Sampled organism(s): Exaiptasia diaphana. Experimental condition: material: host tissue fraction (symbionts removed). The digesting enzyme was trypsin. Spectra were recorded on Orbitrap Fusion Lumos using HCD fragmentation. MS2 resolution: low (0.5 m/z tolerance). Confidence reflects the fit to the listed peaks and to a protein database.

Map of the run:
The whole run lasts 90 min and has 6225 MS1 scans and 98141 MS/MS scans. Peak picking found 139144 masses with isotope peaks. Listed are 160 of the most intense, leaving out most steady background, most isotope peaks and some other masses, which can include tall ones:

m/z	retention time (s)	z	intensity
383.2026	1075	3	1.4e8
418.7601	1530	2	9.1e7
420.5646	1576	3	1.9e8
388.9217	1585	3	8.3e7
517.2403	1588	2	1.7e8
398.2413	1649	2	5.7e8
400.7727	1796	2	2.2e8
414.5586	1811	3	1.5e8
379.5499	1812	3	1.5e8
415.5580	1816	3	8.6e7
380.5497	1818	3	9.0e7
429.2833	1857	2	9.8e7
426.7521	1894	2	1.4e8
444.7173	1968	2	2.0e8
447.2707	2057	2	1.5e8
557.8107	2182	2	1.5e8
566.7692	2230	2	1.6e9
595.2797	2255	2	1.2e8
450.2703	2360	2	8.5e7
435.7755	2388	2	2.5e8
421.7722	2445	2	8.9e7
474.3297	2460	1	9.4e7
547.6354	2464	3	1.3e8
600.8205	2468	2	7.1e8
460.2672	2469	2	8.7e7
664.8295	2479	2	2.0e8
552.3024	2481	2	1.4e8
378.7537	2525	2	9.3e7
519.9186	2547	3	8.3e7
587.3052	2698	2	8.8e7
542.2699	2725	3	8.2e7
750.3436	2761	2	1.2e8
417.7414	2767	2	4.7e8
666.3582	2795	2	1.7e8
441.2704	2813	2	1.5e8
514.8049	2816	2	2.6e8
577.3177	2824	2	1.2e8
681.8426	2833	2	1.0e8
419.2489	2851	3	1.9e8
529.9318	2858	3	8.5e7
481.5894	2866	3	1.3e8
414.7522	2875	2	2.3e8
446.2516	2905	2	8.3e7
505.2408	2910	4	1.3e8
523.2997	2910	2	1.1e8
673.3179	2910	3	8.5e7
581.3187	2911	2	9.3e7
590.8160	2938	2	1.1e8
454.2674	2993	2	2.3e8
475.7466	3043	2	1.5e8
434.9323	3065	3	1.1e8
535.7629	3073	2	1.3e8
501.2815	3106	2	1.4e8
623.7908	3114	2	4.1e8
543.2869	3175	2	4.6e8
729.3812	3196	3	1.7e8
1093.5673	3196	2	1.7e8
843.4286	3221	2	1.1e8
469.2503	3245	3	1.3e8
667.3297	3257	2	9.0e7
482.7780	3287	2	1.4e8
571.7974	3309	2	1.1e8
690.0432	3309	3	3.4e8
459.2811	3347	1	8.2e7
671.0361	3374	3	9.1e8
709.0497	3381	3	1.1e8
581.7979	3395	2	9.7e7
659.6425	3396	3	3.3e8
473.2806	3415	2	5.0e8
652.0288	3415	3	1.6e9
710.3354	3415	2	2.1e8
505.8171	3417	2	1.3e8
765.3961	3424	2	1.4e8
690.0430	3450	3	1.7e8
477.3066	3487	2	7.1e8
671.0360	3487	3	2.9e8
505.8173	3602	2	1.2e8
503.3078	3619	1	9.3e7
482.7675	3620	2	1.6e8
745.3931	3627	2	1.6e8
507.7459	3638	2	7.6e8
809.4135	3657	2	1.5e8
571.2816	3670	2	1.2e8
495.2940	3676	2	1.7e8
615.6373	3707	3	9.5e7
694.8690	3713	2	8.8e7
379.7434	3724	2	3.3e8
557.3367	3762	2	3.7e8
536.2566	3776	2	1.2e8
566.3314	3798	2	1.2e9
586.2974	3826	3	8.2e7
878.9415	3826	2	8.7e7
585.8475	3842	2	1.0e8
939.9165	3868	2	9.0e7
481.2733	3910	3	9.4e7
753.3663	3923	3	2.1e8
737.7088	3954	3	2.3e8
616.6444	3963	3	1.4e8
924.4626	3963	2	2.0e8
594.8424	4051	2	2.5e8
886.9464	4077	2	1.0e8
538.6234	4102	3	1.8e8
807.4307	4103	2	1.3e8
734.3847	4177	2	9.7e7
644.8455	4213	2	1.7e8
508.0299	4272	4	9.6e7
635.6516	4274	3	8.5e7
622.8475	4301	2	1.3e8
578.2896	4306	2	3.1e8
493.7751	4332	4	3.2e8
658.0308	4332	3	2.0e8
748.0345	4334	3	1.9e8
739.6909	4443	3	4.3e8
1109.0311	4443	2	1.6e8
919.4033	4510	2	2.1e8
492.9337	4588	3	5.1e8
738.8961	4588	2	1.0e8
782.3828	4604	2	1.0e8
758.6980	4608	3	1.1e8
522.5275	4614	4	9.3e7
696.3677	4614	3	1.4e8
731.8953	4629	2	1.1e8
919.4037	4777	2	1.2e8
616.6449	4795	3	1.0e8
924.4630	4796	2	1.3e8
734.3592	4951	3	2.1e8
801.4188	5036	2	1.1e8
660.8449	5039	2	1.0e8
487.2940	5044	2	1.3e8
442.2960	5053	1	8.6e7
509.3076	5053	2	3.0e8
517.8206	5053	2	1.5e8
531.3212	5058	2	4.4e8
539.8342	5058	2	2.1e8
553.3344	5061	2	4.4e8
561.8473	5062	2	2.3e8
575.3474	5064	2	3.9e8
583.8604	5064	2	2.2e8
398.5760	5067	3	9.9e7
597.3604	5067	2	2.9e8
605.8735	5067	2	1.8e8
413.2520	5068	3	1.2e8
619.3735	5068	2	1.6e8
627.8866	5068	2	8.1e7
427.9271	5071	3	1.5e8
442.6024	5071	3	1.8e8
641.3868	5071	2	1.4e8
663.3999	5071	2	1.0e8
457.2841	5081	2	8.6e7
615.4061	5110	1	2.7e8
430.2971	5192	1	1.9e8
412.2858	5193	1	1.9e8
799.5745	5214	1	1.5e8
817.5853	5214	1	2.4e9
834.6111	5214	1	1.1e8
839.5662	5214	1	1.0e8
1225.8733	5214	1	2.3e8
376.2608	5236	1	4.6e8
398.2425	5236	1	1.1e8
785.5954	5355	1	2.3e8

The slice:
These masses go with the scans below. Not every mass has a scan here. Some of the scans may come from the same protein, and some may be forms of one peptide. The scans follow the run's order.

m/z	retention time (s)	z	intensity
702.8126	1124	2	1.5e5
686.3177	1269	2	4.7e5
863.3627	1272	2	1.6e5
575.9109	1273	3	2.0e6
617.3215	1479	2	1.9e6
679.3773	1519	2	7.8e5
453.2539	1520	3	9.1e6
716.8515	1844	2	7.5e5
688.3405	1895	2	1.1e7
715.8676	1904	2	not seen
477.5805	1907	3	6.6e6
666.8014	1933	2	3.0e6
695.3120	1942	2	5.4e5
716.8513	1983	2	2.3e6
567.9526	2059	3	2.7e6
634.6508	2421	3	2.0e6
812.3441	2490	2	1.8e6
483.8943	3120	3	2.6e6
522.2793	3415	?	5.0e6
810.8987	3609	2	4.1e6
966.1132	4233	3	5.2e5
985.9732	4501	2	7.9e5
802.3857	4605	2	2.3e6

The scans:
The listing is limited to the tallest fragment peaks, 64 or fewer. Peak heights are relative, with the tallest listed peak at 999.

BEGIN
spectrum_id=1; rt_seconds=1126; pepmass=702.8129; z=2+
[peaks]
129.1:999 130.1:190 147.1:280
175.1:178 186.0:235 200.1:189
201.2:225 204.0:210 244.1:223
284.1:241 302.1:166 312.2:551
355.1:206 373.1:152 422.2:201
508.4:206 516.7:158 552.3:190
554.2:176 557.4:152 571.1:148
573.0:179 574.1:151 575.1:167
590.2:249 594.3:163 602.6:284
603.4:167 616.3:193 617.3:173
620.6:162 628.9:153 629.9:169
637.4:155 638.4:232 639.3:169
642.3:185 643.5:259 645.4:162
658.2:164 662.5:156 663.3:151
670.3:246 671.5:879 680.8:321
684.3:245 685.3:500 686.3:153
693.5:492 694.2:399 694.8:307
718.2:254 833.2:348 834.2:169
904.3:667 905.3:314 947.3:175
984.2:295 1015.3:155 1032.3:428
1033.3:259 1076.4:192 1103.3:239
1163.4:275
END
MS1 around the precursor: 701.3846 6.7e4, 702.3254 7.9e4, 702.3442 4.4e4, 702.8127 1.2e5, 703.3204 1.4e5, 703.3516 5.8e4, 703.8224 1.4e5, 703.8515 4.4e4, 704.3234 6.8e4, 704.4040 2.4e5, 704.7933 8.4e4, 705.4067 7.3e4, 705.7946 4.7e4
What each peak is:
* 175.1 = y_1
* 284.1 = b_3-H2O
* 302.1 = b_3
* 312.2 = y_2
* 355.1 = b_4-H2O
* 373.1 = b_4
* 516.7 = y_8++
* 552.3 = y_9++
* 554.2 = b_6-H2O
* 590.2 = y_4
* 638.4 = y_11++
* 693.5 = p-H2O++
* 718.2 = y_5
* 833.2 = y_6
* 834.2 = y_6 M+1
* 904.3 = y_7
* 905.3 = y_7 M+1
* 1032.3 = y_8
* 1033.3 = y_8 M+1
* 1076.4 = b_10-NH3
* 1103.3 = y_9
Call: EATAQADQYDHR
Estimated confidence: high
Source protein: Tropomyosin (A0A913WTM8)

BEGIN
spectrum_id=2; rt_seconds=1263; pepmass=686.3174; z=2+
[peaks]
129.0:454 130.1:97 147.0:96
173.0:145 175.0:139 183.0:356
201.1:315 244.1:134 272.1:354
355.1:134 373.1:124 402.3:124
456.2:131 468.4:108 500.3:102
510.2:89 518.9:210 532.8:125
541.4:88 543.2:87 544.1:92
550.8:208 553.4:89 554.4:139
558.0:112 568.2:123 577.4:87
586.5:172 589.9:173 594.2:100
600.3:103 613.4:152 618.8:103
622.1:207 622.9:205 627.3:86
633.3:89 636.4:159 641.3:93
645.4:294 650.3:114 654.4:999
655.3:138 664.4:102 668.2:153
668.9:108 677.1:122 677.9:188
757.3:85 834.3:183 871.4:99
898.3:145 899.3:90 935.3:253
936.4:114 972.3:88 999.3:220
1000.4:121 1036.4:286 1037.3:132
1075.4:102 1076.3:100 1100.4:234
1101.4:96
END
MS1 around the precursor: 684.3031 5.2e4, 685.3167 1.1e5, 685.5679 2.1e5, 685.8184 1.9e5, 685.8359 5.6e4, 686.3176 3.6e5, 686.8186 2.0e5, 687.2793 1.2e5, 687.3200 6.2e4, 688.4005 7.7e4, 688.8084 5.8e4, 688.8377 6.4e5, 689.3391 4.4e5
What each peak is:
* 173.0 = a_2
* 175.0 = y_1
* 183.0 = b_2-H2O
* 201.1 = b_2
* 244.1 = a_3
* 272.1 = b_3
* 355.1 = b_4-H2O
* 373.1 = b_4
* 402.3 = y_3
* 456.2 = b_5-H2O
* 543.2 = b_6-H2O
* 550.8 = y_9++
* 664.4 = y_5
* 898.3 = y_7
* 899.3 = y_7 M+1
* 999.3 = y_8
* 1000.4 = y_8 M+1
* 1100.4 = y_9
* 1101.4 = y_9 M+1
Call: [+42.0106]-SAATTSM[+15.9949]M[+15.9949]DKVR
Estimated confidence: high
Source protein: Tropomyosin (A0A913WTM8)

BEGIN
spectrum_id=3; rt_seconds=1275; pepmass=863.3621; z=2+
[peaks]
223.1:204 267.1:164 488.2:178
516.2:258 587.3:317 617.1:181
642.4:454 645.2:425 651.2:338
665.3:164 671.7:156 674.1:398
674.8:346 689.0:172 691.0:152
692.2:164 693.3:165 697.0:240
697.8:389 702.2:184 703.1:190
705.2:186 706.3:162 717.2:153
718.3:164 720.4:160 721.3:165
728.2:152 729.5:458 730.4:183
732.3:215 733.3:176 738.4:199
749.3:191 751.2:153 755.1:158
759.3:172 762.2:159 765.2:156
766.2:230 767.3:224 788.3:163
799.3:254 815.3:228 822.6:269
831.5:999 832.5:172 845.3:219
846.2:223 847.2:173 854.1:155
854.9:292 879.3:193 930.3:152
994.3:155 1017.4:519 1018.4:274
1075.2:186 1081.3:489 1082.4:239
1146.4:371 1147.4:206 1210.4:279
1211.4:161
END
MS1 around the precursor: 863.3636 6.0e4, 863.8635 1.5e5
What each peak is:
* 223.1 = a_2
* 488.2 = a_4
* 516.2 = b_4
* 617.1 = a_5
* 645.2 = b_5
* 651.2 = y_5
* 674.1 = y_11++
* 732.3 = b_6
* 738.4 = y_12++
* 766.2 = y_6
* 854.1 = p-H2O++
* 879.3 = y_7
* 994.3 = y_8
* 1075.2 = b_9
* 1081.3 = y_9
* 1082.4 = y_9 M+1
* 1210.4 = y_10
* 1211.4 = y_10 M+1
Call: SYQHESDLDSM[+15.9949]QNR
Estimated confidence: high
Source protein: Tropomyosin (A0A913WTM8)

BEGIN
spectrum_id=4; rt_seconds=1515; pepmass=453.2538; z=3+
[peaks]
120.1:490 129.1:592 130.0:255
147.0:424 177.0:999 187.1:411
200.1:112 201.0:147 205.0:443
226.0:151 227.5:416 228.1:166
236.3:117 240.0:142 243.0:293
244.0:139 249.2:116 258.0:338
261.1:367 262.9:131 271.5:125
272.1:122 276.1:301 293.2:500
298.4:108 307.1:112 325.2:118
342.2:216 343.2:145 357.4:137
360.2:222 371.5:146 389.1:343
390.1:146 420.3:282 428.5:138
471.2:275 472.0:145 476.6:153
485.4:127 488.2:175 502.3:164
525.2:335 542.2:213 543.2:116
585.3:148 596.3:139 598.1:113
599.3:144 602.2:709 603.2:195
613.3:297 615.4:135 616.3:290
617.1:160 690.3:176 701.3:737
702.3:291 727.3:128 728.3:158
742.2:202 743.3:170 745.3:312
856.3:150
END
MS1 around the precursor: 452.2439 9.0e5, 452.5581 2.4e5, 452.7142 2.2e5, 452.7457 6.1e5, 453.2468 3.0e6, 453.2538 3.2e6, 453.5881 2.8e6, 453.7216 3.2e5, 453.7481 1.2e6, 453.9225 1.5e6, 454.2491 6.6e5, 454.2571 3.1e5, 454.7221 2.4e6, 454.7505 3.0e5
What each peak is:
* 129.1 = y_1-H2O
* 147.0 = y_1
* 205.0 = b_6+++
* 236.3 = b_4++
* 276.1 = y_2
* 307.1 = b_6++
* 371.5 = b_7++
* 389.1 = y_3
* 471.2 = b_4
* 485.4 = b_9++
* 502.3 = y_4
* 525.2 = b_5-NH3
* 542.2 = b_5
* 599.3 = y_5-NH3
* 613.3 = b_6
* 615.4 = y_11++
* 616.3 = y_5
* 728.3 = y_6-NH3
* 742.2 = b_7
* 745.3 = y_6
* 856.3 = b_8
Call: KRADAAENLLEK
Estimated confidence: high
Source protein: Tropomyosin (A0A913WTM8)

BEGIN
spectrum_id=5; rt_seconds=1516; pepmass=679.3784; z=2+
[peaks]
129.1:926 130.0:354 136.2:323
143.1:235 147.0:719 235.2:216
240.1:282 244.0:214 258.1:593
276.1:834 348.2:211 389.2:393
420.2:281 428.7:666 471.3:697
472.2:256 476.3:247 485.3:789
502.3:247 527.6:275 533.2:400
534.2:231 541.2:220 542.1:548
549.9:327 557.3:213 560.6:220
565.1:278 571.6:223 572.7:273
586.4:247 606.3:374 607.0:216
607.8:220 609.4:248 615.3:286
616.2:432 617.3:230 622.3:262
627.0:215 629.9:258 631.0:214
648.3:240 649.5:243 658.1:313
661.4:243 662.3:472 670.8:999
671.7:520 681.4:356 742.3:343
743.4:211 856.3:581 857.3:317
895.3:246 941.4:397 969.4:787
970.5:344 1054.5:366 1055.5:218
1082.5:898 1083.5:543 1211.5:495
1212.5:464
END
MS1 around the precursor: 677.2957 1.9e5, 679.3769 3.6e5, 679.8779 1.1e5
The same neutral mass as scan 4, in a different charge state and at about the same time. The peaks in common include that scan's b_8, b_9++, y_1, y_2, y_3, y_4, y_5 and y_11++.
What each peak is:
* 129.1 = y_1-H2O
* 147.0 = y_1
* 276.1 = y_2
* 389.2 = y_3
* 428.7 = b_8++
* 471.3 = b_4
* 472.2 = b_4 M+1
* 485.3 = b_9++
* 502.3 = y_4
* 542.1 = b_5
* 606.3 = b_11++ or y_11-H2O++
* 615.3 = y_11++
* 616.2 = y_5
* 617.3 = y_5 M+1
* 742.3 = b_7
* 743.4 = b_7 M+1
* 856.3 = b_8
* 857.3 = b_8 M+1
* 969.4 = b_9
* 970.5 = b_9 M+1
* 1082.5 = b_10
* 1083.5 = b_10 M+1
* 1211.5 = b_11
* 1212.5 = b_11 M+1
Call: KRADAAENLLEK
Estimated confidence: high
Source protein: Tropomyosin (A0A913WTM8)

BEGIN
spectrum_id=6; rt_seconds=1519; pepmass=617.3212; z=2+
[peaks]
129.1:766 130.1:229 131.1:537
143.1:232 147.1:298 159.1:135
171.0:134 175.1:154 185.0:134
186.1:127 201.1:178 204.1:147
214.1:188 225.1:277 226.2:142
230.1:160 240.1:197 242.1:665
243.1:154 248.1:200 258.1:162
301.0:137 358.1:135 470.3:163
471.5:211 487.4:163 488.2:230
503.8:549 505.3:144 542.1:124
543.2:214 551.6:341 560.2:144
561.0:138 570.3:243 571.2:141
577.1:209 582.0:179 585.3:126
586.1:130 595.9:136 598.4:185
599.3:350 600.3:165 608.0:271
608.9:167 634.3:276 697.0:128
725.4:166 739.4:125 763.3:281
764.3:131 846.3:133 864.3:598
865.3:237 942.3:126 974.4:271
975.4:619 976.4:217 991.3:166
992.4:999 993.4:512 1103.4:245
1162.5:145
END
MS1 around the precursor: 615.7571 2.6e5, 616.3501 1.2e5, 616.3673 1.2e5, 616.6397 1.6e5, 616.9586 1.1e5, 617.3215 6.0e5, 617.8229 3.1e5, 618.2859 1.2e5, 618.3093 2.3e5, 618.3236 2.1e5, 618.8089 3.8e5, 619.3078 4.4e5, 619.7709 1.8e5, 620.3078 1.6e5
What each peak is:
* 129.1 = y_1-H2O
* 147.1 = y_1
* 214.1 = a_2
* 225.1 = b_2-NH3
* 230.1 = y_2-H2O
* 242.1 = b_2
* 248.1 = y_2
* 634.3 = y_5
* 763.3 = y_6
* 764.3 = y_6 M+1
* 846.3 = y_7-H2O
* 864.3 = y_7
* 865.3 = y_7 M+1
* 974.4 = y_8-H2O
* 975.4 = y_8-NH3
* 976.4 = y_8-NH3 M+1
* 992.4 = y_8
* 993.4 = y_8 M+1
* 1103.4 = y_9-NH3
Call: LQQTESE[+57.0215]LTK
Estimated confidence: low
Also possible: LQQTE[+57.0215]SELTK (very low)
The peaks do not settle the modification site.
Source protein: Tropomyosin (A0A913WTM8), if the peptide is right

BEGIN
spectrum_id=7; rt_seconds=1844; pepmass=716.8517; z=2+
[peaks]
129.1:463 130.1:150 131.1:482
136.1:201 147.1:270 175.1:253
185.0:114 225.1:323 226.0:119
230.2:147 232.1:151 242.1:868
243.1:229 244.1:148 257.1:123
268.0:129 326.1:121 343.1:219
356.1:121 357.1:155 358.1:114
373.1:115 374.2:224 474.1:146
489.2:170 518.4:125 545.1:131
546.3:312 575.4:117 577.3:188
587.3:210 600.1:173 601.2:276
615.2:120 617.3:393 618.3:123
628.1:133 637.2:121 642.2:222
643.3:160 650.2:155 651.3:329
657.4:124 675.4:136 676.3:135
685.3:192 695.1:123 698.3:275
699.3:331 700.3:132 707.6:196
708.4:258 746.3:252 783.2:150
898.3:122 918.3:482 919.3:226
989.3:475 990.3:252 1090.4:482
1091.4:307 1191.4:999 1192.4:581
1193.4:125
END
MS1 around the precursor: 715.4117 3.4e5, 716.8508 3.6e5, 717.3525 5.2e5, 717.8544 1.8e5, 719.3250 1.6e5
What each peak is:
* 147.1 = y_1
* 225.1 = b_2-NH3
* 242.1 = b_2
* 326.1 = b_3-NH3
* 343.1 = b_3
* 356.1 = y_3-H2O
* 357.1 = y_3-NH3
* 374.2 = y_3
* 489.2 = y_4
* 546.3 = y_5
* 617.3 = y_6
* 618.3 = y_6 M+1
* 746.3 = y_7
* 918.3 = y_8
* 919.3 = y_8 M+1
* 989.3 = y_9
* 990.3 = y_9 M+1
* 1090.4 = y_10
* 1091.4 = y_10 M+1
* 1191.4 = y_11
* 1192.4 = y_11 M+1
Call: LQTTAD[+57.0215]EAGDNLK
Estimated confidence: medium
Also possible: LQTTADE[+57.0215]AGDNLK (very low)
The peaks do not settle the modification site.
Source protein: Tropomyosin (A0A913WTM8), if the peptide is right

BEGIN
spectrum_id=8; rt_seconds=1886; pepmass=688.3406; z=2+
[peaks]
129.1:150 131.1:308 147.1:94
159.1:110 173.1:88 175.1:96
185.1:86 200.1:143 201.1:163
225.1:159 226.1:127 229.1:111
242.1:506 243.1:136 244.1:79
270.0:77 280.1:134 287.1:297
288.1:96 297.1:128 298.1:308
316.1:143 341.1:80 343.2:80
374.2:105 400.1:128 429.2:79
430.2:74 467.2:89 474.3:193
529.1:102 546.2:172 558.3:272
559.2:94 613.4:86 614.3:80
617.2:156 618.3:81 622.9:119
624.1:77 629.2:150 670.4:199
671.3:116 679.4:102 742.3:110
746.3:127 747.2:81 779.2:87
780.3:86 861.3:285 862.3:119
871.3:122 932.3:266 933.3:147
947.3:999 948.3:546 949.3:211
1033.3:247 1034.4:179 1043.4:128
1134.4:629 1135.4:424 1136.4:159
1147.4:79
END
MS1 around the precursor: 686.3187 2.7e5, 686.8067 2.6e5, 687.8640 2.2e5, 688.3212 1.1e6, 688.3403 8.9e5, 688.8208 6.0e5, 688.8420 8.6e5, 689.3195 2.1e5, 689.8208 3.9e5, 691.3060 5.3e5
What each peak is:
* 147.1 = y_1
* 225.1 = b_2-NH3
* 242.1 = b_2 or y_2-H2O
* 343.2 = b_3
* 374.2 = y_3
* 529.1 = y_5-NH3
* 546.2 = y_5
* 617.2 = y_6
* 618.3 = y_6 M+1
* 679.4 = p-H2O++
* 746.3 = y_7
* 861.3 = y_8
* 862.3 = y_8 M+1
* 932.3 = y_9
* 933.3 = y_9 M+1
* 1033.3 = y_10
* 1034.4 = y_10 M+1
* 1134.4 = y_11
* 1135.4 = y_11 M+1
Call: LQTTADEAGDNLK
Estimated confidence: high
Source protein: Tropomyosin (A0A913WTM8)

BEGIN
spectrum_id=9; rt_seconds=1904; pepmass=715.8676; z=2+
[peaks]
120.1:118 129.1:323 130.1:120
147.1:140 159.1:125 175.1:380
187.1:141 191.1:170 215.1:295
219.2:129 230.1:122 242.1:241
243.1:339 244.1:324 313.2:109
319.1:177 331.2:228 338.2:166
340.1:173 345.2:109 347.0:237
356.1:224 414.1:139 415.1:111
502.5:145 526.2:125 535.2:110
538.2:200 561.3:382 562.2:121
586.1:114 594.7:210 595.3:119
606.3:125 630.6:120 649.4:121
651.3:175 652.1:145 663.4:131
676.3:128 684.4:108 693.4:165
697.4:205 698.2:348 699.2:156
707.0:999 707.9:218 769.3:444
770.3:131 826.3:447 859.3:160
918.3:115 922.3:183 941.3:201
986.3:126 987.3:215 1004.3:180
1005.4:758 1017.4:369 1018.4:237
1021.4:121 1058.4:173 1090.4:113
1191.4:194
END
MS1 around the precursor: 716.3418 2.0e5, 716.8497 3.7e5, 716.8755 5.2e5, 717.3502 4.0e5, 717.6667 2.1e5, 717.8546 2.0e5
What each peak is:
* 175.1 = y_1
* 215.1 = a_2
* 243.1 = b_2
* 313.2 = y_2-H2O
* 331.2 = y_2
* 338.2 = b_3-H2O
* 356.1 = b_3
* 538.2 = b_5-NH3
* 561.3 = y_4
* 562.2 = y_4 M+1
* 676.3 = y_5
* 707.0 = p-H2O++
* 859.3 = y_7-NH3
* 1004.3 = y_8
Call: EILAQAEDTERR
Estimated confidence: high
Source protein: Tropomyosin (A0A913WTM8)

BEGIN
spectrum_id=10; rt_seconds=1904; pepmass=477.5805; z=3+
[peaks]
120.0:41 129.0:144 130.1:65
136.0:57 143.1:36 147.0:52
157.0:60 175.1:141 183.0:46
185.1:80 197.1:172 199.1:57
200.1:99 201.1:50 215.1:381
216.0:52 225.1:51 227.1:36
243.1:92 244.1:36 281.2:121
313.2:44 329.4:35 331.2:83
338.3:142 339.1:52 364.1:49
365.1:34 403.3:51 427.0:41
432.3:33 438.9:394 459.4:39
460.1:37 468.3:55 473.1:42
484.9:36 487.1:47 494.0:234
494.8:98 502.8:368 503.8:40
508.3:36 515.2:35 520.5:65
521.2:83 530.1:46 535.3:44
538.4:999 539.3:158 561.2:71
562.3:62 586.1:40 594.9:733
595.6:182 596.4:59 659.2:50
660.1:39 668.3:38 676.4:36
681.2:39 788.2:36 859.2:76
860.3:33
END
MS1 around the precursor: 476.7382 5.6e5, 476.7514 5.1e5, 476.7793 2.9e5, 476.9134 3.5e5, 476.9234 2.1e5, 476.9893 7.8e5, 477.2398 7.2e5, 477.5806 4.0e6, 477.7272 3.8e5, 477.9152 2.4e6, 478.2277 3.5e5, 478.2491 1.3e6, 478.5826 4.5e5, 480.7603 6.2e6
The same neutral mass as scan 9, at another charge and at about the same time. Shared peaks include scan 9's b_2, y_1, y_2, y_4 and y_5.
What each peak is:
* 175.1 = y_1
* 215.1 = a_2
* 225.1 = b_2-H2O
* 243.1 = b_2
* 281.2 = y_4++
* 331.2 = y_2
* 338.3 = b_3-H2O
* 403.3 = y_6++
* 438.9 = y_7++
* 460.1 = y_3
* 494.0 = y_8-H2O++ or y_8-NH3++
* 502.8 = y_8++
* 538.4 = y_9++
* 561.2 = y_4
* 594.9 = y_10++
* 676.4 = y_5
Call: EILAQAEDTERR
Estimated confidence: high
Source protein: Tropomyosin (A0A913WTM8)

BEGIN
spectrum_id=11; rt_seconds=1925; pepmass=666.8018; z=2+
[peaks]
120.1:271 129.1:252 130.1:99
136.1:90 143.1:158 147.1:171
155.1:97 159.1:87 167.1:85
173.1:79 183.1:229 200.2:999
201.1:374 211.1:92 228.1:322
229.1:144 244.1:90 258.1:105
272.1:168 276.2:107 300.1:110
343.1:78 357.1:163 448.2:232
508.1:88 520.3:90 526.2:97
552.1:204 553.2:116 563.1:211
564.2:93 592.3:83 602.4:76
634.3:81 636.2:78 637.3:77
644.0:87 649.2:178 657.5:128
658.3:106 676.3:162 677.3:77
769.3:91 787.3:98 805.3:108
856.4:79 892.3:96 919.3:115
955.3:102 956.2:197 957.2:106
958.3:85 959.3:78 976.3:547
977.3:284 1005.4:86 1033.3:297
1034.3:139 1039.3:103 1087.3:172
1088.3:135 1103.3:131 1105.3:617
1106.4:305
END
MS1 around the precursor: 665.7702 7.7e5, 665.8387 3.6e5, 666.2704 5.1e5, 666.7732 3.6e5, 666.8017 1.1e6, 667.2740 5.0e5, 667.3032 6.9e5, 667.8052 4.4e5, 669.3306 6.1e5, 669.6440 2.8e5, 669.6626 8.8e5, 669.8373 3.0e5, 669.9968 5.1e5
What each peak is:
* 129.1 = y_1-H2O
* 147.1 = y_1
* 200.2 = a_2
* 211.1 = b_2-NH3
* 228.1 = b_2
* 258.1 = y_2-H2O
* 276.2 = y_2
* 357.1 = b_3
* 448.2 = y_4
* 563.1 = y_5
* 564.2 = y_5 M+1
* 676.3 = y_6
* 677.3 = y_6 M+1
* 787.3 = y_7-H2O
* 805.3 = y_7
* 919.3 = y_8
* 976.3 = y_9
* 977.3 = y_9 M+1
* 1039.3 = b_10-H2O
* 1105.3 = y_10
* 1106.4 = y_10 M+1
Call: NLEGNELDGDEK
Estimated confidence: high
Source protein: Tropomyosin (A0A913WTM8)

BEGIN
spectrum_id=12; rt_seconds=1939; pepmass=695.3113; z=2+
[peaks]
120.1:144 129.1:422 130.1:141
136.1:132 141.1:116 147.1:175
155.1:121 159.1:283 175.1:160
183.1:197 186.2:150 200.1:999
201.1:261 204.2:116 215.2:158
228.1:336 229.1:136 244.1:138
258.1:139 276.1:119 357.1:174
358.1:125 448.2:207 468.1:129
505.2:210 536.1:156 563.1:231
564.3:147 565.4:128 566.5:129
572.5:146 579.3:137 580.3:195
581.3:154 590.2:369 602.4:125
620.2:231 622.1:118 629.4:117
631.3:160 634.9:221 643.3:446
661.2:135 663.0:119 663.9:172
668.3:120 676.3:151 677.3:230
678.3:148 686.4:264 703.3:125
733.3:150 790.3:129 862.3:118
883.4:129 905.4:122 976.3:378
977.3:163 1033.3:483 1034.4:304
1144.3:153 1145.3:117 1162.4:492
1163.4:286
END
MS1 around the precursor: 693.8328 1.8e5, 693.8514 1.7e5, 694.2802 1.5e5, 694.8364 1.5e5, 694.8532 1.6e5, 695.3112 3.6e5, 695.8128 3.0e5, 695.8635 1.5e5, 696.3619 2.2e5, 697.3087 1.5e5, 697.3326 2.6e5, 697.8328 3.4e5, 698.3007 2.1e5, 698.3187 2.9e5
Compared with scan 11, this peptide measures about 57.02 Da heavier. Recurring here: scan 11's b_2, b_3, y_1 and y_2. Moved by the same mass: scan 11's y_4 to 505.2, y_5 to 620.2, y_6 to 733.3, y_7 to 862.3, y_8 to 976.3.
What each peak is:
* 129.1 = y_1-H2O
* 147.1 = y_1
* 200.1 = a_2
* 228.1 = b_2
* 258.1 = y_2-H2O
* 276.1 = y_2
* 357.1 = b_3
* 448.2 = y_3
* 505.2 = y_4
* 620.2 = y_5
* 686.4 = p-H2O++
* 733.3 = y_6
* 862.3 = y_7
* 976.3 = y_8
* 977.3 = y_8 M+1
* 1033.3 = y_9
* 1034.4 = y_9 M+1
* 1162.4 = y_10
* 1163.4 = y_10 M+1
Call: NLEGNELDGD[+57.0215]EK
Estimated confidence: low
Also possible: NLEGNELD[+57.0215]GDEK (very low); NLEGNE[+57.0215]LDGDEK (very low)
The peaks do not settle the modification site.
Source protein: Tropomyosin (A0A913WTM8), if the peptide is right

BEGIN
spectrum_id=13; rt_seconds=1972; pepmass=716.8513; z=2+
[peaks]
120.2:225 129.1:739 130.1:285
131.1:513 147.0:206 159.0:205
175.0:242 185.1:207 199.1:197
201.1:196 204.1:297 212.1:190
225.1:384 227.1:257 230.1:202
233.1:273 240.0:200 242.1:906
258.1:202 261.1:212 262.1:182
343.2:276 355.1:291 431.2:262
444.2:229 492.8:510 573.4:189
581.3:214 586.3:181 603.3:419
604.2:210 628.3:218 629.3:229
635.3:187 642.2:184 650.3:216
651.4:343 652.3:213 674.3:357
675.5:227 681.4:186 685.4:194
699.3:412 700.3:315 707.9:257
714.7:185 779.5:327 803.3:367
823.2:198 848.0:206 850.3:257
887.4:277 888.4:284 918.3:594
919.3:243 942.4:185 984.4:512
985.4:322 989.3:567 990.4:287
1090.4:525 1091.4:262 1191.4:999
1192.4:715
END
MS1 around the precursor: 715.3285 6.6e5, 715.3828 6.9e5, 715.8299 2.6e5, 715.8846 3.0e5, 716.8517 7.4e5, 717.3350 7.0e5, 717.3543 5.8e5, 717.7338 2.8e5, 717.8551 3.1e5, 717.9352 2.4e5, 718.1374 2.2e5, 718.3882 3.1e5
What each peak is:
* 129.1 = y_1-H2O
* 147.0 = y_1
* 225.1 = b_2-NH3
* 242.1 = b_2 or y_2-H2O
* 343.2 = b_3
* 444.2 = b_4
* 586.3 = y_5-NH3
* 603.3 = y_5
* 604.2 = y_5 M+1
* 674.3 = y_6
* 707.9 = p-H2O++
* 803.3 = y_7
* 887.4 = b_9
* 918.3 = y_8
* 919.3 = y_8 M+1
* 989.3 = y_9
* 990.4 = y_9 M+1
* 1090.4 = y_10
* 1091.4 = y_10 M+1
* 1191.4 = y_11
* 1192.4 = y_11 M+1
Call: LQTTADEAGD[+57.0215]NLK
Estimated confidence: low
Source protein: Tropomyosin (A0A913WTM8), if the peptide is right

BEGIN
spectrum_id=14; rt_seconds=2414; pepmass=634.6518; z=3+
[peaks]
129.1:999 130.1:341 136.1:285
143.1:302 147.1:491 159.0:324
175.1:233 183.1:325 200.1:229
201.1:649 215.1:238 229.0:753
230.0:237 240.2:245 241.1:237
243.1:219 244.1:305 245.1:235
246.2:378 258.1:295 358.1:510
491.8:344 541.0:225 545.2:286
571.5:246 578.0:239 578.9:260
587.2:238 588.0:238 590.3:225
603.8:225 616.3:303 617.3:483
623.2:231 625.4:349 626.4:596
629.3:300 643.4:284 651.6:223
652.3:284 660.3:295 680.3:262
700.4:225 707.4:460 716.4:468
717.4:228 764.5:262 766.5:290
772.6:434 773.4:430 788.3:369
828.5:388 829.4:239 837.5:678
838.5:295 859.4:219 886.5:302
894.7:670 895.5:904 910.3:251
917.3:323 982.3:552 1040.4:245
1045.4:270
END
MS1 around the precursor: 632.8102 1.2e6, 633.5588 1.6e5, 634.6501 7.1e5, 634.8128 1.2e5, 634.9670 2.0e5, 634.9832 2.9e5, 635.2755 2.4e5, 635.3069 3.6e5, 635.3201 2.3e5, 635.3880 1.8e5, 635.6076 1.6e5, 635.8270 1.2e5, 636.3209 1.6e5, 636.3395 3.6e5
What each peak is:
* 129.1 = y_1-H2O
* 147.1 = y_1
* 201.1 = a_2
* 229.0 = b_2
* 246.2 = y_2
* 358.1 = b_3
* 545.2 = y_5
* 587.2 = y_10++
* 652.3 = y_11++
* 660.3 = y_6
* 716.4 = y_12++
* 788.3 = y_7
* 837.5 = y_14++
* 917.3 = y_8
* 1045.4 = y_9
Call: LDELEEKQEQDAEVVK
Estimated confidence: high
Source protein: Tropomyosin (A0A913WTM8)

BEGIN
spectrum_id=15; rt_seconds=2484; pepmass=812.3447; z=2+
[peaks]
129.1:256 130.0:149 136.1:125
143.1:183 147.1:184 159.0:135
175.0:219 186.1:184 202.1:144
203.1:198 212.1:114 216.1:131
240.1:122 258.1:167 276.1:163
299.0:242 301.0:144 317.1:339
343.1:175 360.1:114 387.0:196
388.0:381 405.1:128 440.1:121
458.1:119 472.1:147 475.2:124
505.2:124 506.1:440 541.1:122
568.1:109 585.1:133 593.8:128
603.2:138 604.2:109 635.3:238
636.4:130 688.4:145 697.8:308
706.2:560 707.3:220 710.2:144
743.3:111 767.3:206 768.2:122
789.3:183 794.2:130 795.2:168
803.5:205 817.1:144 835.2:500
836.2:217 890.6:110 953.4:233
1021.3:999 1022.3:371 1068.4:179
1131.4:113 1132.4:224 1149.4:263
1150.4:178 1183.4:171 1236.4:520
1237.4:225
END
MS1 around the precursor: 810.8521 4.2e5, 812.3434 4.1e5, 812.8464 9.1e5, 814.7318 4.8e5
What each peak is:
* 129.1 = y_1-H2O
* 147.1 = y_1
* 159.0 = immonium W
* 175.0 = a_2
* 203.1 = b_2
* 258.1 = y_2-H2O
* 276.1 = y_2
* 299.0 = b_3-H2O
* 317.1 = b_3
* 360.1 = a_4
* 387.0 = y_3-H2O
* 388.0 = b_4
* 405.1 = y_3
* 458.1 = b_5-NH3
* 475.2 = b_5
* 506.1 = y_4
* 585.1 = b_6-H2O
* 603.2 = b_6
* 635.3 = y_5
* 636.4 = y_5 M+1
* 706.2 = y_6
* 707.3 = y_6 M+1
* 789.3 = b_7
* 803.5 = p-H2O++
* 835.2 = y_7
* 836.2 = y_7 M+1
* 1021.3 = y_8
* 1022.3 = y_8 M+1
* 1131.4 = y_9-H2O
* 1132.4 = y_9-NH3
* 1149.4 = y_9
* 1150.4 = y_9 M+1
* 1236.4 = y_10
* 1237.4 = y_10 M+1
Call: DSNASQWEAETEEK
Estimated confidence: high
Source protein: Tropomyosin (A0A913WTM8)

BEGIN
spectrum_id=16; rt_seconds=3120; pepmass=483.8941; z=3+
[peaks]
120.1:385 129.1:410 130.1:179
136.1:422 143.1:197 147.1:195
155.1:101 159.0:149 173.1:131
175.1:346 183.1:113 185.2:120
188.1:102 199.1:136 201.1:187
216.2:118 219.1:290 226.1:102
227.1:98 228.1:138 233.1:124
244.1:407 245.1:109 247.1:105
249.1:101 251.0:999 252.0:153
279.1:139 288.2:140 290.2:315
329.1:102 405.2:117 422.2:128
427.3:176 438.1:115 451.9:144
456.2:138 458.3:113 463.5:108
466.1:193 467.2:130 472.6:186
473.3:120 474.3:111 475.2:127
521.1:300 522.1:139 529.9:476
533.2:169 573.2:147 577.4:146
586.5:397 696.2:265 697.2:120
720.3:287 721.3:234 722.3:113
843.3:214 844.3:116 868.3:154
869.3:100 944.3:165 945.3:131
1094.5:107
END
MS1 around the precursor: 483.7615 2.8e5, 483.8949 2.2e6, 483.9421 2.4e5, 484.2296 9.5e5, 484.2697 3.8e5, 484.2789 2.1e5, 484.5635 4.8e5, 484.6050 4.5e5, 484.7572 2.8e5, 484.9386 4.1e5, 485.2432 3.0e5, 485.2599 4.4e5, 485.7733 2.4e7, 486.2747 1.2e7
What each peak is:
* 120.1 = immonium F
* 136.1 = immonium Y
* 175.1 = y_1
* 251.0 = a_2
* 279.1 = b_2
* 290.2 = y_2
* 405.2 = y_3
* 422.2 = y_6++
* 472.6 = y_7++
* 529.9 = y_8++
* 533.2 = y_4
* 586.5 = y_9++
* 696.2 = y_5
* 697.2 = y_5 M+1
* 843.3 = y_6
* 844.3 = y_6 M+1
* 944.3 = y_7
Call: DYINTFYKDDR
Estimated confidence: high
Source protein: Lipoxygenase domain-containing protein (A0A913XV48)

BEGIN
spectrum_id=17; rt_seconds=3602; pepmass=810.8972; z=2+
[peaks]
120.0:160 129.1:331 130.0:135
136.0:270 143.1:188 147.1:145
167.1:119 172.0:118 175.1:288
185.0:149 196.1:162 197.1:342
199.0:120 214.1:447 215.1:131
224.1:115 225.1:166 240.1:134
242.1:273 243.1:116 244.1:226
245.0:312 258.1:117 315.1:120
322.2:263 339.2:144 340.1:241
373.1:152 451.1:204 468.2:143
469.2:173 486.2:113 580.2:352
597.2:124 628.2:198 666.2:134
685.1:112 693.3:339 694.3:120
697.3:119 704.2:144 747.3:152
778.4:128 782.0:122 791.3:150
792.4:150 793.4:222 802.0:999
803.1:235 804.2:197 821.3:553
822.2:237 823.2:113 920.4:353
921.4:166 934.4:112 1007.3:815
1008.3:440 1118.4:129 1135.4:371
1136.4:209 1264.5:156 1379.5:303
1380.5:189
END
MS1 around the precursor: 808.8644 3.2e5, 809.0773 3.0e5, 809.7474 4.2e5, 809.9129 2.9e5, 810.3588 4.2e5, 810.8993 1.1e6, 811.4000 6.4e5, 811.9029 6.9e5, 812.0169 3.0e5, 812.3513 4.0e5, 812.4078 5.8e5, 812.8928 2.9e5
What each peak is:
* 120.0 = immonium F
* 175.1 = y_1
* 214.1 = a_2
* 224.1 = b_2-H2O
* 225.1 = b_2-NH3
* 242.1 = b_2
* 322.2 = y_2
* 339.2 = b_3-H2O
* 340.1 = b_3-NH3
* 451.1 = y_3
* 468.2 = b_4-H2O
* 469.2 = b_4-NH3
* 486.2 = b_4
* 580.2 = y_4
* 597.2 = b_5-NH3
* 693.3 = y_5
* 694.3 = y_5 M+1
* 802.0 = p-H2O++
* 821.3 = y_6
* 822.2 = y_6 M+1
* 920.4 = y_7
* 921.4 = y_7 M+1
* 1007.3 = y_8
* 1008.3 = y_8 M+1
* 1118.4 = y_9-NH3
* 1135.4 = y_9
* 1136.4 = y_9 M+1
* 1264.5 = y_10
* 1379.5 = y_11
* 1380.5 = y_11 M+1
Call: QLDEQSVQIEEFR
Estimated confidence: high
Source protein: Tropomyosin (A0A913WTM8)

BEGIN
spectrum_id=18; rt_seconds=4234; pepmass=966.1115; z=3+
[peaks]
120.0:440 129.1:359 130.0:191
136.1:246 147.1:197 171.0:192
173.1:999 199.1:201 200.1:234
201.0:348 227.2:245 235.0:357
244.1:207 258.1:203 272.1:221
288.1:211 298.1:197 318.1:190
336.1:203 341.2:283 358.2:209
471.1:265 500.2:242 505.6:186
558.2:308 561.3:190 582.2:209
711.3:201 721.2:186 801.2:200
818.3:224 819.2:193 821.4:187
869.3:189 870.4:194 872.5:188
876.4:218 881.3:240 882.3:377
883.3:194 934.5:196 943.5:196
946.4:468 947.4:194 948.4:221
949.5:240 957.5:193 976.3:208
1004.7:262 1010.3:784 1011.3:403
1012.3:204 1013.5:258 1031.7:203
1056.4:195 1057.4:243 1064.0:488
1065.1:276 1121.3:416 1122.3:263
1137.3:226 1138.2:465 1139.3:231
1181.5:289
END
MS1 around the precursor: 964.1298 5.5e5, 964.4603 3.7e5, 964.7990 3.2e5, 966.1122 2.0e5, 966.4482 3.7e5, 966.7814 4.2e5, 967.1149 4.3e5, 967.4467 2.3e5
What each peak is:
* 120.0 = immonium F
* 129.1 = y_1-H2O
* 147.1 = y_1
* 173.1 = a_2
* 201.0 = b_2
* 258.1 = y_2-NH3
* 288.1 = b_3
* 505.6 = y_9++
* 582.2 = y_4
* 711.3 = y_5
* 821.4 = y_21+++ or y_14++
* 882.3 = y_7
* 883.3 = y_7 M+1
* 949.5 = y_16++
* 1010.3 = y_9
* 1011.3 = y_9 M+1
* 1013.5 = y_17++
* 1064.0 = y_18++
* 1121.3 = y_10-NH3
* 1122.3 = y_10-NH3 M+1
* 1137.3 = y_19++
Call: SISM[+15.9949]TSFTQQEIEFLQGAGNEM[+15.9949]C[+57.0215]KK
Estimated confidence: high
Source protein: Arf-GAP domain-containing protein (A0A913XCK8)

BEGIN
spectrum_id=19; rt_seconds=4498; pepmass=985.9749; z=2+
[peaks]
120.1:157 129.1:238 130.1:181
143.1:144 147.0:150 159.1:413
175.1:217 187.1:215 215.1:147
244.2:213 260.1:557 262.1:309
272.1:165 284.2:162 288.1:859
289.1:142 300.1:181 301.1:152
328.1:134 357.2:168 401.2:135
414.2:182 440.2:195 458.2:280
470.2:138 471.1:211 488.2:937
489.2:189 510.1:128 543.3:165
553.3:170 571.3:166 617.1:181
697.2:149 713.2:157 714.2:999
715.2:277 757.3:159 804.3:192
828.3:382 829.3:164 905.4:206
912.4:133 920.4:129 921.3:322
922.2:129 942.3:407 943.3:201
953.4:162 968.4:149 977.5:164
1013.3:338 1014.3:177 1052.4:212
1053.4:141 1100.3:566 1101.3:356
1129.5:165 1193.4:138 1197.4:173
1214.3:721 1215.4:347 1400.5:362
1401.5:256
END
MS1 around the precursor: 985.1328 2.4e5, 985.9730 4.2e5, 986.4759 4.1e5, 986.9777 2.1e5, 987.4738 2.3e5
What each peak is:
* 159.1 = immonium W
* 175.1 = y_1
* 260.1 = a_2
* 262.1 = y_2
* 288.1 = b_2
* 401.2 = b_3
* 440.2 = b_4-H2O
* 458.2 = b_4
* 470.2 = y_4-H2O
* 471.1 = y_4-NH3
* 488.2 = y_4
* 489.2 = y_4 M+1
* 543.3 = a_5
* 553.3 = b_5-H2O
* 571.3 = b_5
* 617.1 = y_5
* 697.2 = y_6-NH3
* 714.2 = y_6
* 715.2 = y_6 M+1
* 757.3 = b_6
* 828.3 = y_7
* 829.3 = y_7 M+1
* 942.3 = y_8
* 943.3 = y_8 M+1
* 1013.3 = y_9
* 1014.3 = y_9 M+1
* 1100.3 = y_10
* 1101.3 = y_10 M+1
* 1214.3 = y_11
* 1215.4 = y_11 M+1
* 1400.5 = y_12
* 1401.5 = y_12 M+1
Call: TWLGLWNSANNPEPESR
Estimated confidence: high
Source protein: Arf-GAP domain-containing protein (A0A913XCK8)

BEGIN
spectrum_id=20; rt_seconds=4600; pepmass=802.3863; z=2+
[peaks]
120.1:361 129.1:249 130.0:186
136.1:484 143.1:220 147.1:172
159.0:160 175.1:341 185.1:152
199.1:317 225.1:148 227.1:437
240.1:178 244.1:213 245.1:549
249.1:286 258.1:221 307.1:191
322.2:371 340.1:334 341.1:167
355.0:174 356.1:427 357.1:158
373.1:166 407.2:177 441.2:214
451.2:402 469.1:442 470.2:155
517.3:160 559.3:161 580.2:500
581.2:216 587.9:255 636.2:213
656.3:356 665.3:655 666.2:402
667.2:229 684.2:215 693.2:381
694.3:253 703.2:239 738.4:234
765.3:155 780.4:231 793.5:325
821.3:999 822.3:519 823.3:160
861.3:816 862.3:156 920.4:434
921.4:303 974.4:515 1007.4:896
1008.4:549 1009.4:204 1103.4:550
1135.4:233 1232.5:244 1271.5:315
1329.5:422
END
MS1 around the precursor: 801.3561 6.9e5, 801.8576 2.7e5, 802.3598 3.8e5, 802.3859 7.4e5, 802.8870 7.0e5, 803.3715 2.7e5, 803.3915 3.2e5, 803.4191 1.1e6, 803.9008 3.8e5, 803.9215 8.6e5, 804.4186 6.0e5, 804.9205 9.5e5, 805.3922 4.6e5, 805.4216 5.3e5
Against scan 17, this peptide measures about 17.02 Da lighter. Shared peaks include that scan's y_1, y_2, y_3, y_4, y_5, y_6, y_7 and y_8. Moved by the same mass: that scan's b_2 to 225.1, b_4 to 469.1.
What each peak is:
* 120.1 = immonium F
* 175.1 = y_1
* 225.1 = b_2
* 322.2 = y_2
* 340.1 = b_3
* 441.2 = a_4
* 451.2 = y_3
* 469.1 = b_4
* 470.2 = b_4 M+1
* 559.3 = y_9-H2O++
* 580.2 = y_4
* 581.2 = y_4 M+1
* 684.2 = b_6
* 693.2 = y_5
* 765.3 = b_7-H2O
* 793.5 = p-H2O++
* 821.3 = y_6
* 822.3 = y_6 M+1
* 920.4 = y_7
* 921.4 = y_7 M+1
* 1007.4 = y_8
* 1008.4 = y_8 M+1
* 1135.4 = y_9 or b_10-H2O
Call: [-17.0265]-QLDEQSVQIEEFR
Estimated confidence: high
Source protein: Tropomyosin (A0A913WTM8)

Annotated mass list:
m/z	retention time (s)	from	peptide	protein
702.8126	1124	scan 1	EATAQADQYDHR	Tropomyosin (A0A913WTM8)
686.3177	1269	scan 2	[+42.0106]-SAATTSM[+15.9949]M[+15.9949]DKVR	Tropomyosin (A0A913WTM8)
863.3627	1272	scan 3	SYQHESDLDSM[+15.9949]QNR	Tropomyosin (A0A913WTM8)
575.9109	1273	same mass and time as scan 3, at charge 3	SYQHESDLDSM[+15.9949]QNR	Tropomyosin (A0A913WTM8)
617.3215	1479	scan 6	LQQTESE[+57.0215]LTK (only a guess)	Tropomyosin (A0A913WTM8), if the peptide is right
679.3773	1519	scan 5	KRADAAENLLEK	Tropomyosin (A0A913WTM8)
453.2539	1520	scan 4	KRADAAENLLEK	Tropomyosin (A0A913WTM8)
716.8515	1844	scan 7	LQTTAD[+57.0215]EAGDNLK (uncertain)	Tropomyosin (A0A913WTM8), if the peptide is right
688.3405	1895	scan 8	LQTTADEAGDNLK	Tropomyosin (A0A913WTM8)
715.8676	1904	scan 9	EILAQAEDTERR	Tropomyosin (A0A913WTM8)
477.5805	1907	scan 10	EILAQAEDTERR	Tropomyosin (A0A913WTM8)
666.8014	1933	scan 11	NLEGNELDGDEK	Tropomyosin (A0A913WTM8)
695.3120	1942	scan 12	NLEGNELDGD[+57.0215]EK (uncertain)	Tropomyosin (A0A913WTM8), if the peptide is right
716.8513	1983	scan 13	LQTTADEAGD[+57.0215]NLK (only a guess)	Tropomyosin (A0A913WTM8), if the peptide is right
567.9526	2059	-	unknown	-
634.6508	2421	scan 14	LDELEEKQEQDAEVVK	Tropomyosin (A0A913WTM8)
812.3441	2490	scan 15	DSNASQWEAETEEK	Tropomyosin (A0A913WTM8)
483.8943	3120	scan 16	DYINTFYKDDR	Lipoxygenase domain-containing protein (A0A913XV48)
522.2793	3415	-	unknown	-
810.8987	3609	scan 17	QLDEQSVQIEEFR	Tropomyosin (A0A913WTM8)
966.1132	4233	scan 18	SISM[+15.9949]TSFTQQEIEFLQGAGNEM[+15.9949]C[+57.0215]KK	Arf-GAP domain-containing protein (A0A913XCK8)
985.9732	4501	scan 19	TWLGLWNSANNPEPESR	Arf-GAP domain-containing protein (A0A913XCK8)
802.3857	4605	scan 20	[-17.0265]-QLDEQSVQIEEFR	Tropomyosin (A0A913WTM8)

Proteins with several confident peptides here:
- Scans 1, 2, 3, 4, 5, 8, 9, 10, 11, 14, 15, 17 and 20: 10 peptides of Tropomyosin (A0A913WTM8). These scans cover residues 2-13, 44-57, 79-106, 116-127, 147-171, 177-190, 200-211 and 218-230 of its 252 residues. Scans 6, 7, 12 and 13 may belong here too.
- Scans 18 and 19: 2 peptides of Arf-GAP domain-containing protein (A0A913XCK8). These scans cover residues 66-107 of its 744 residues.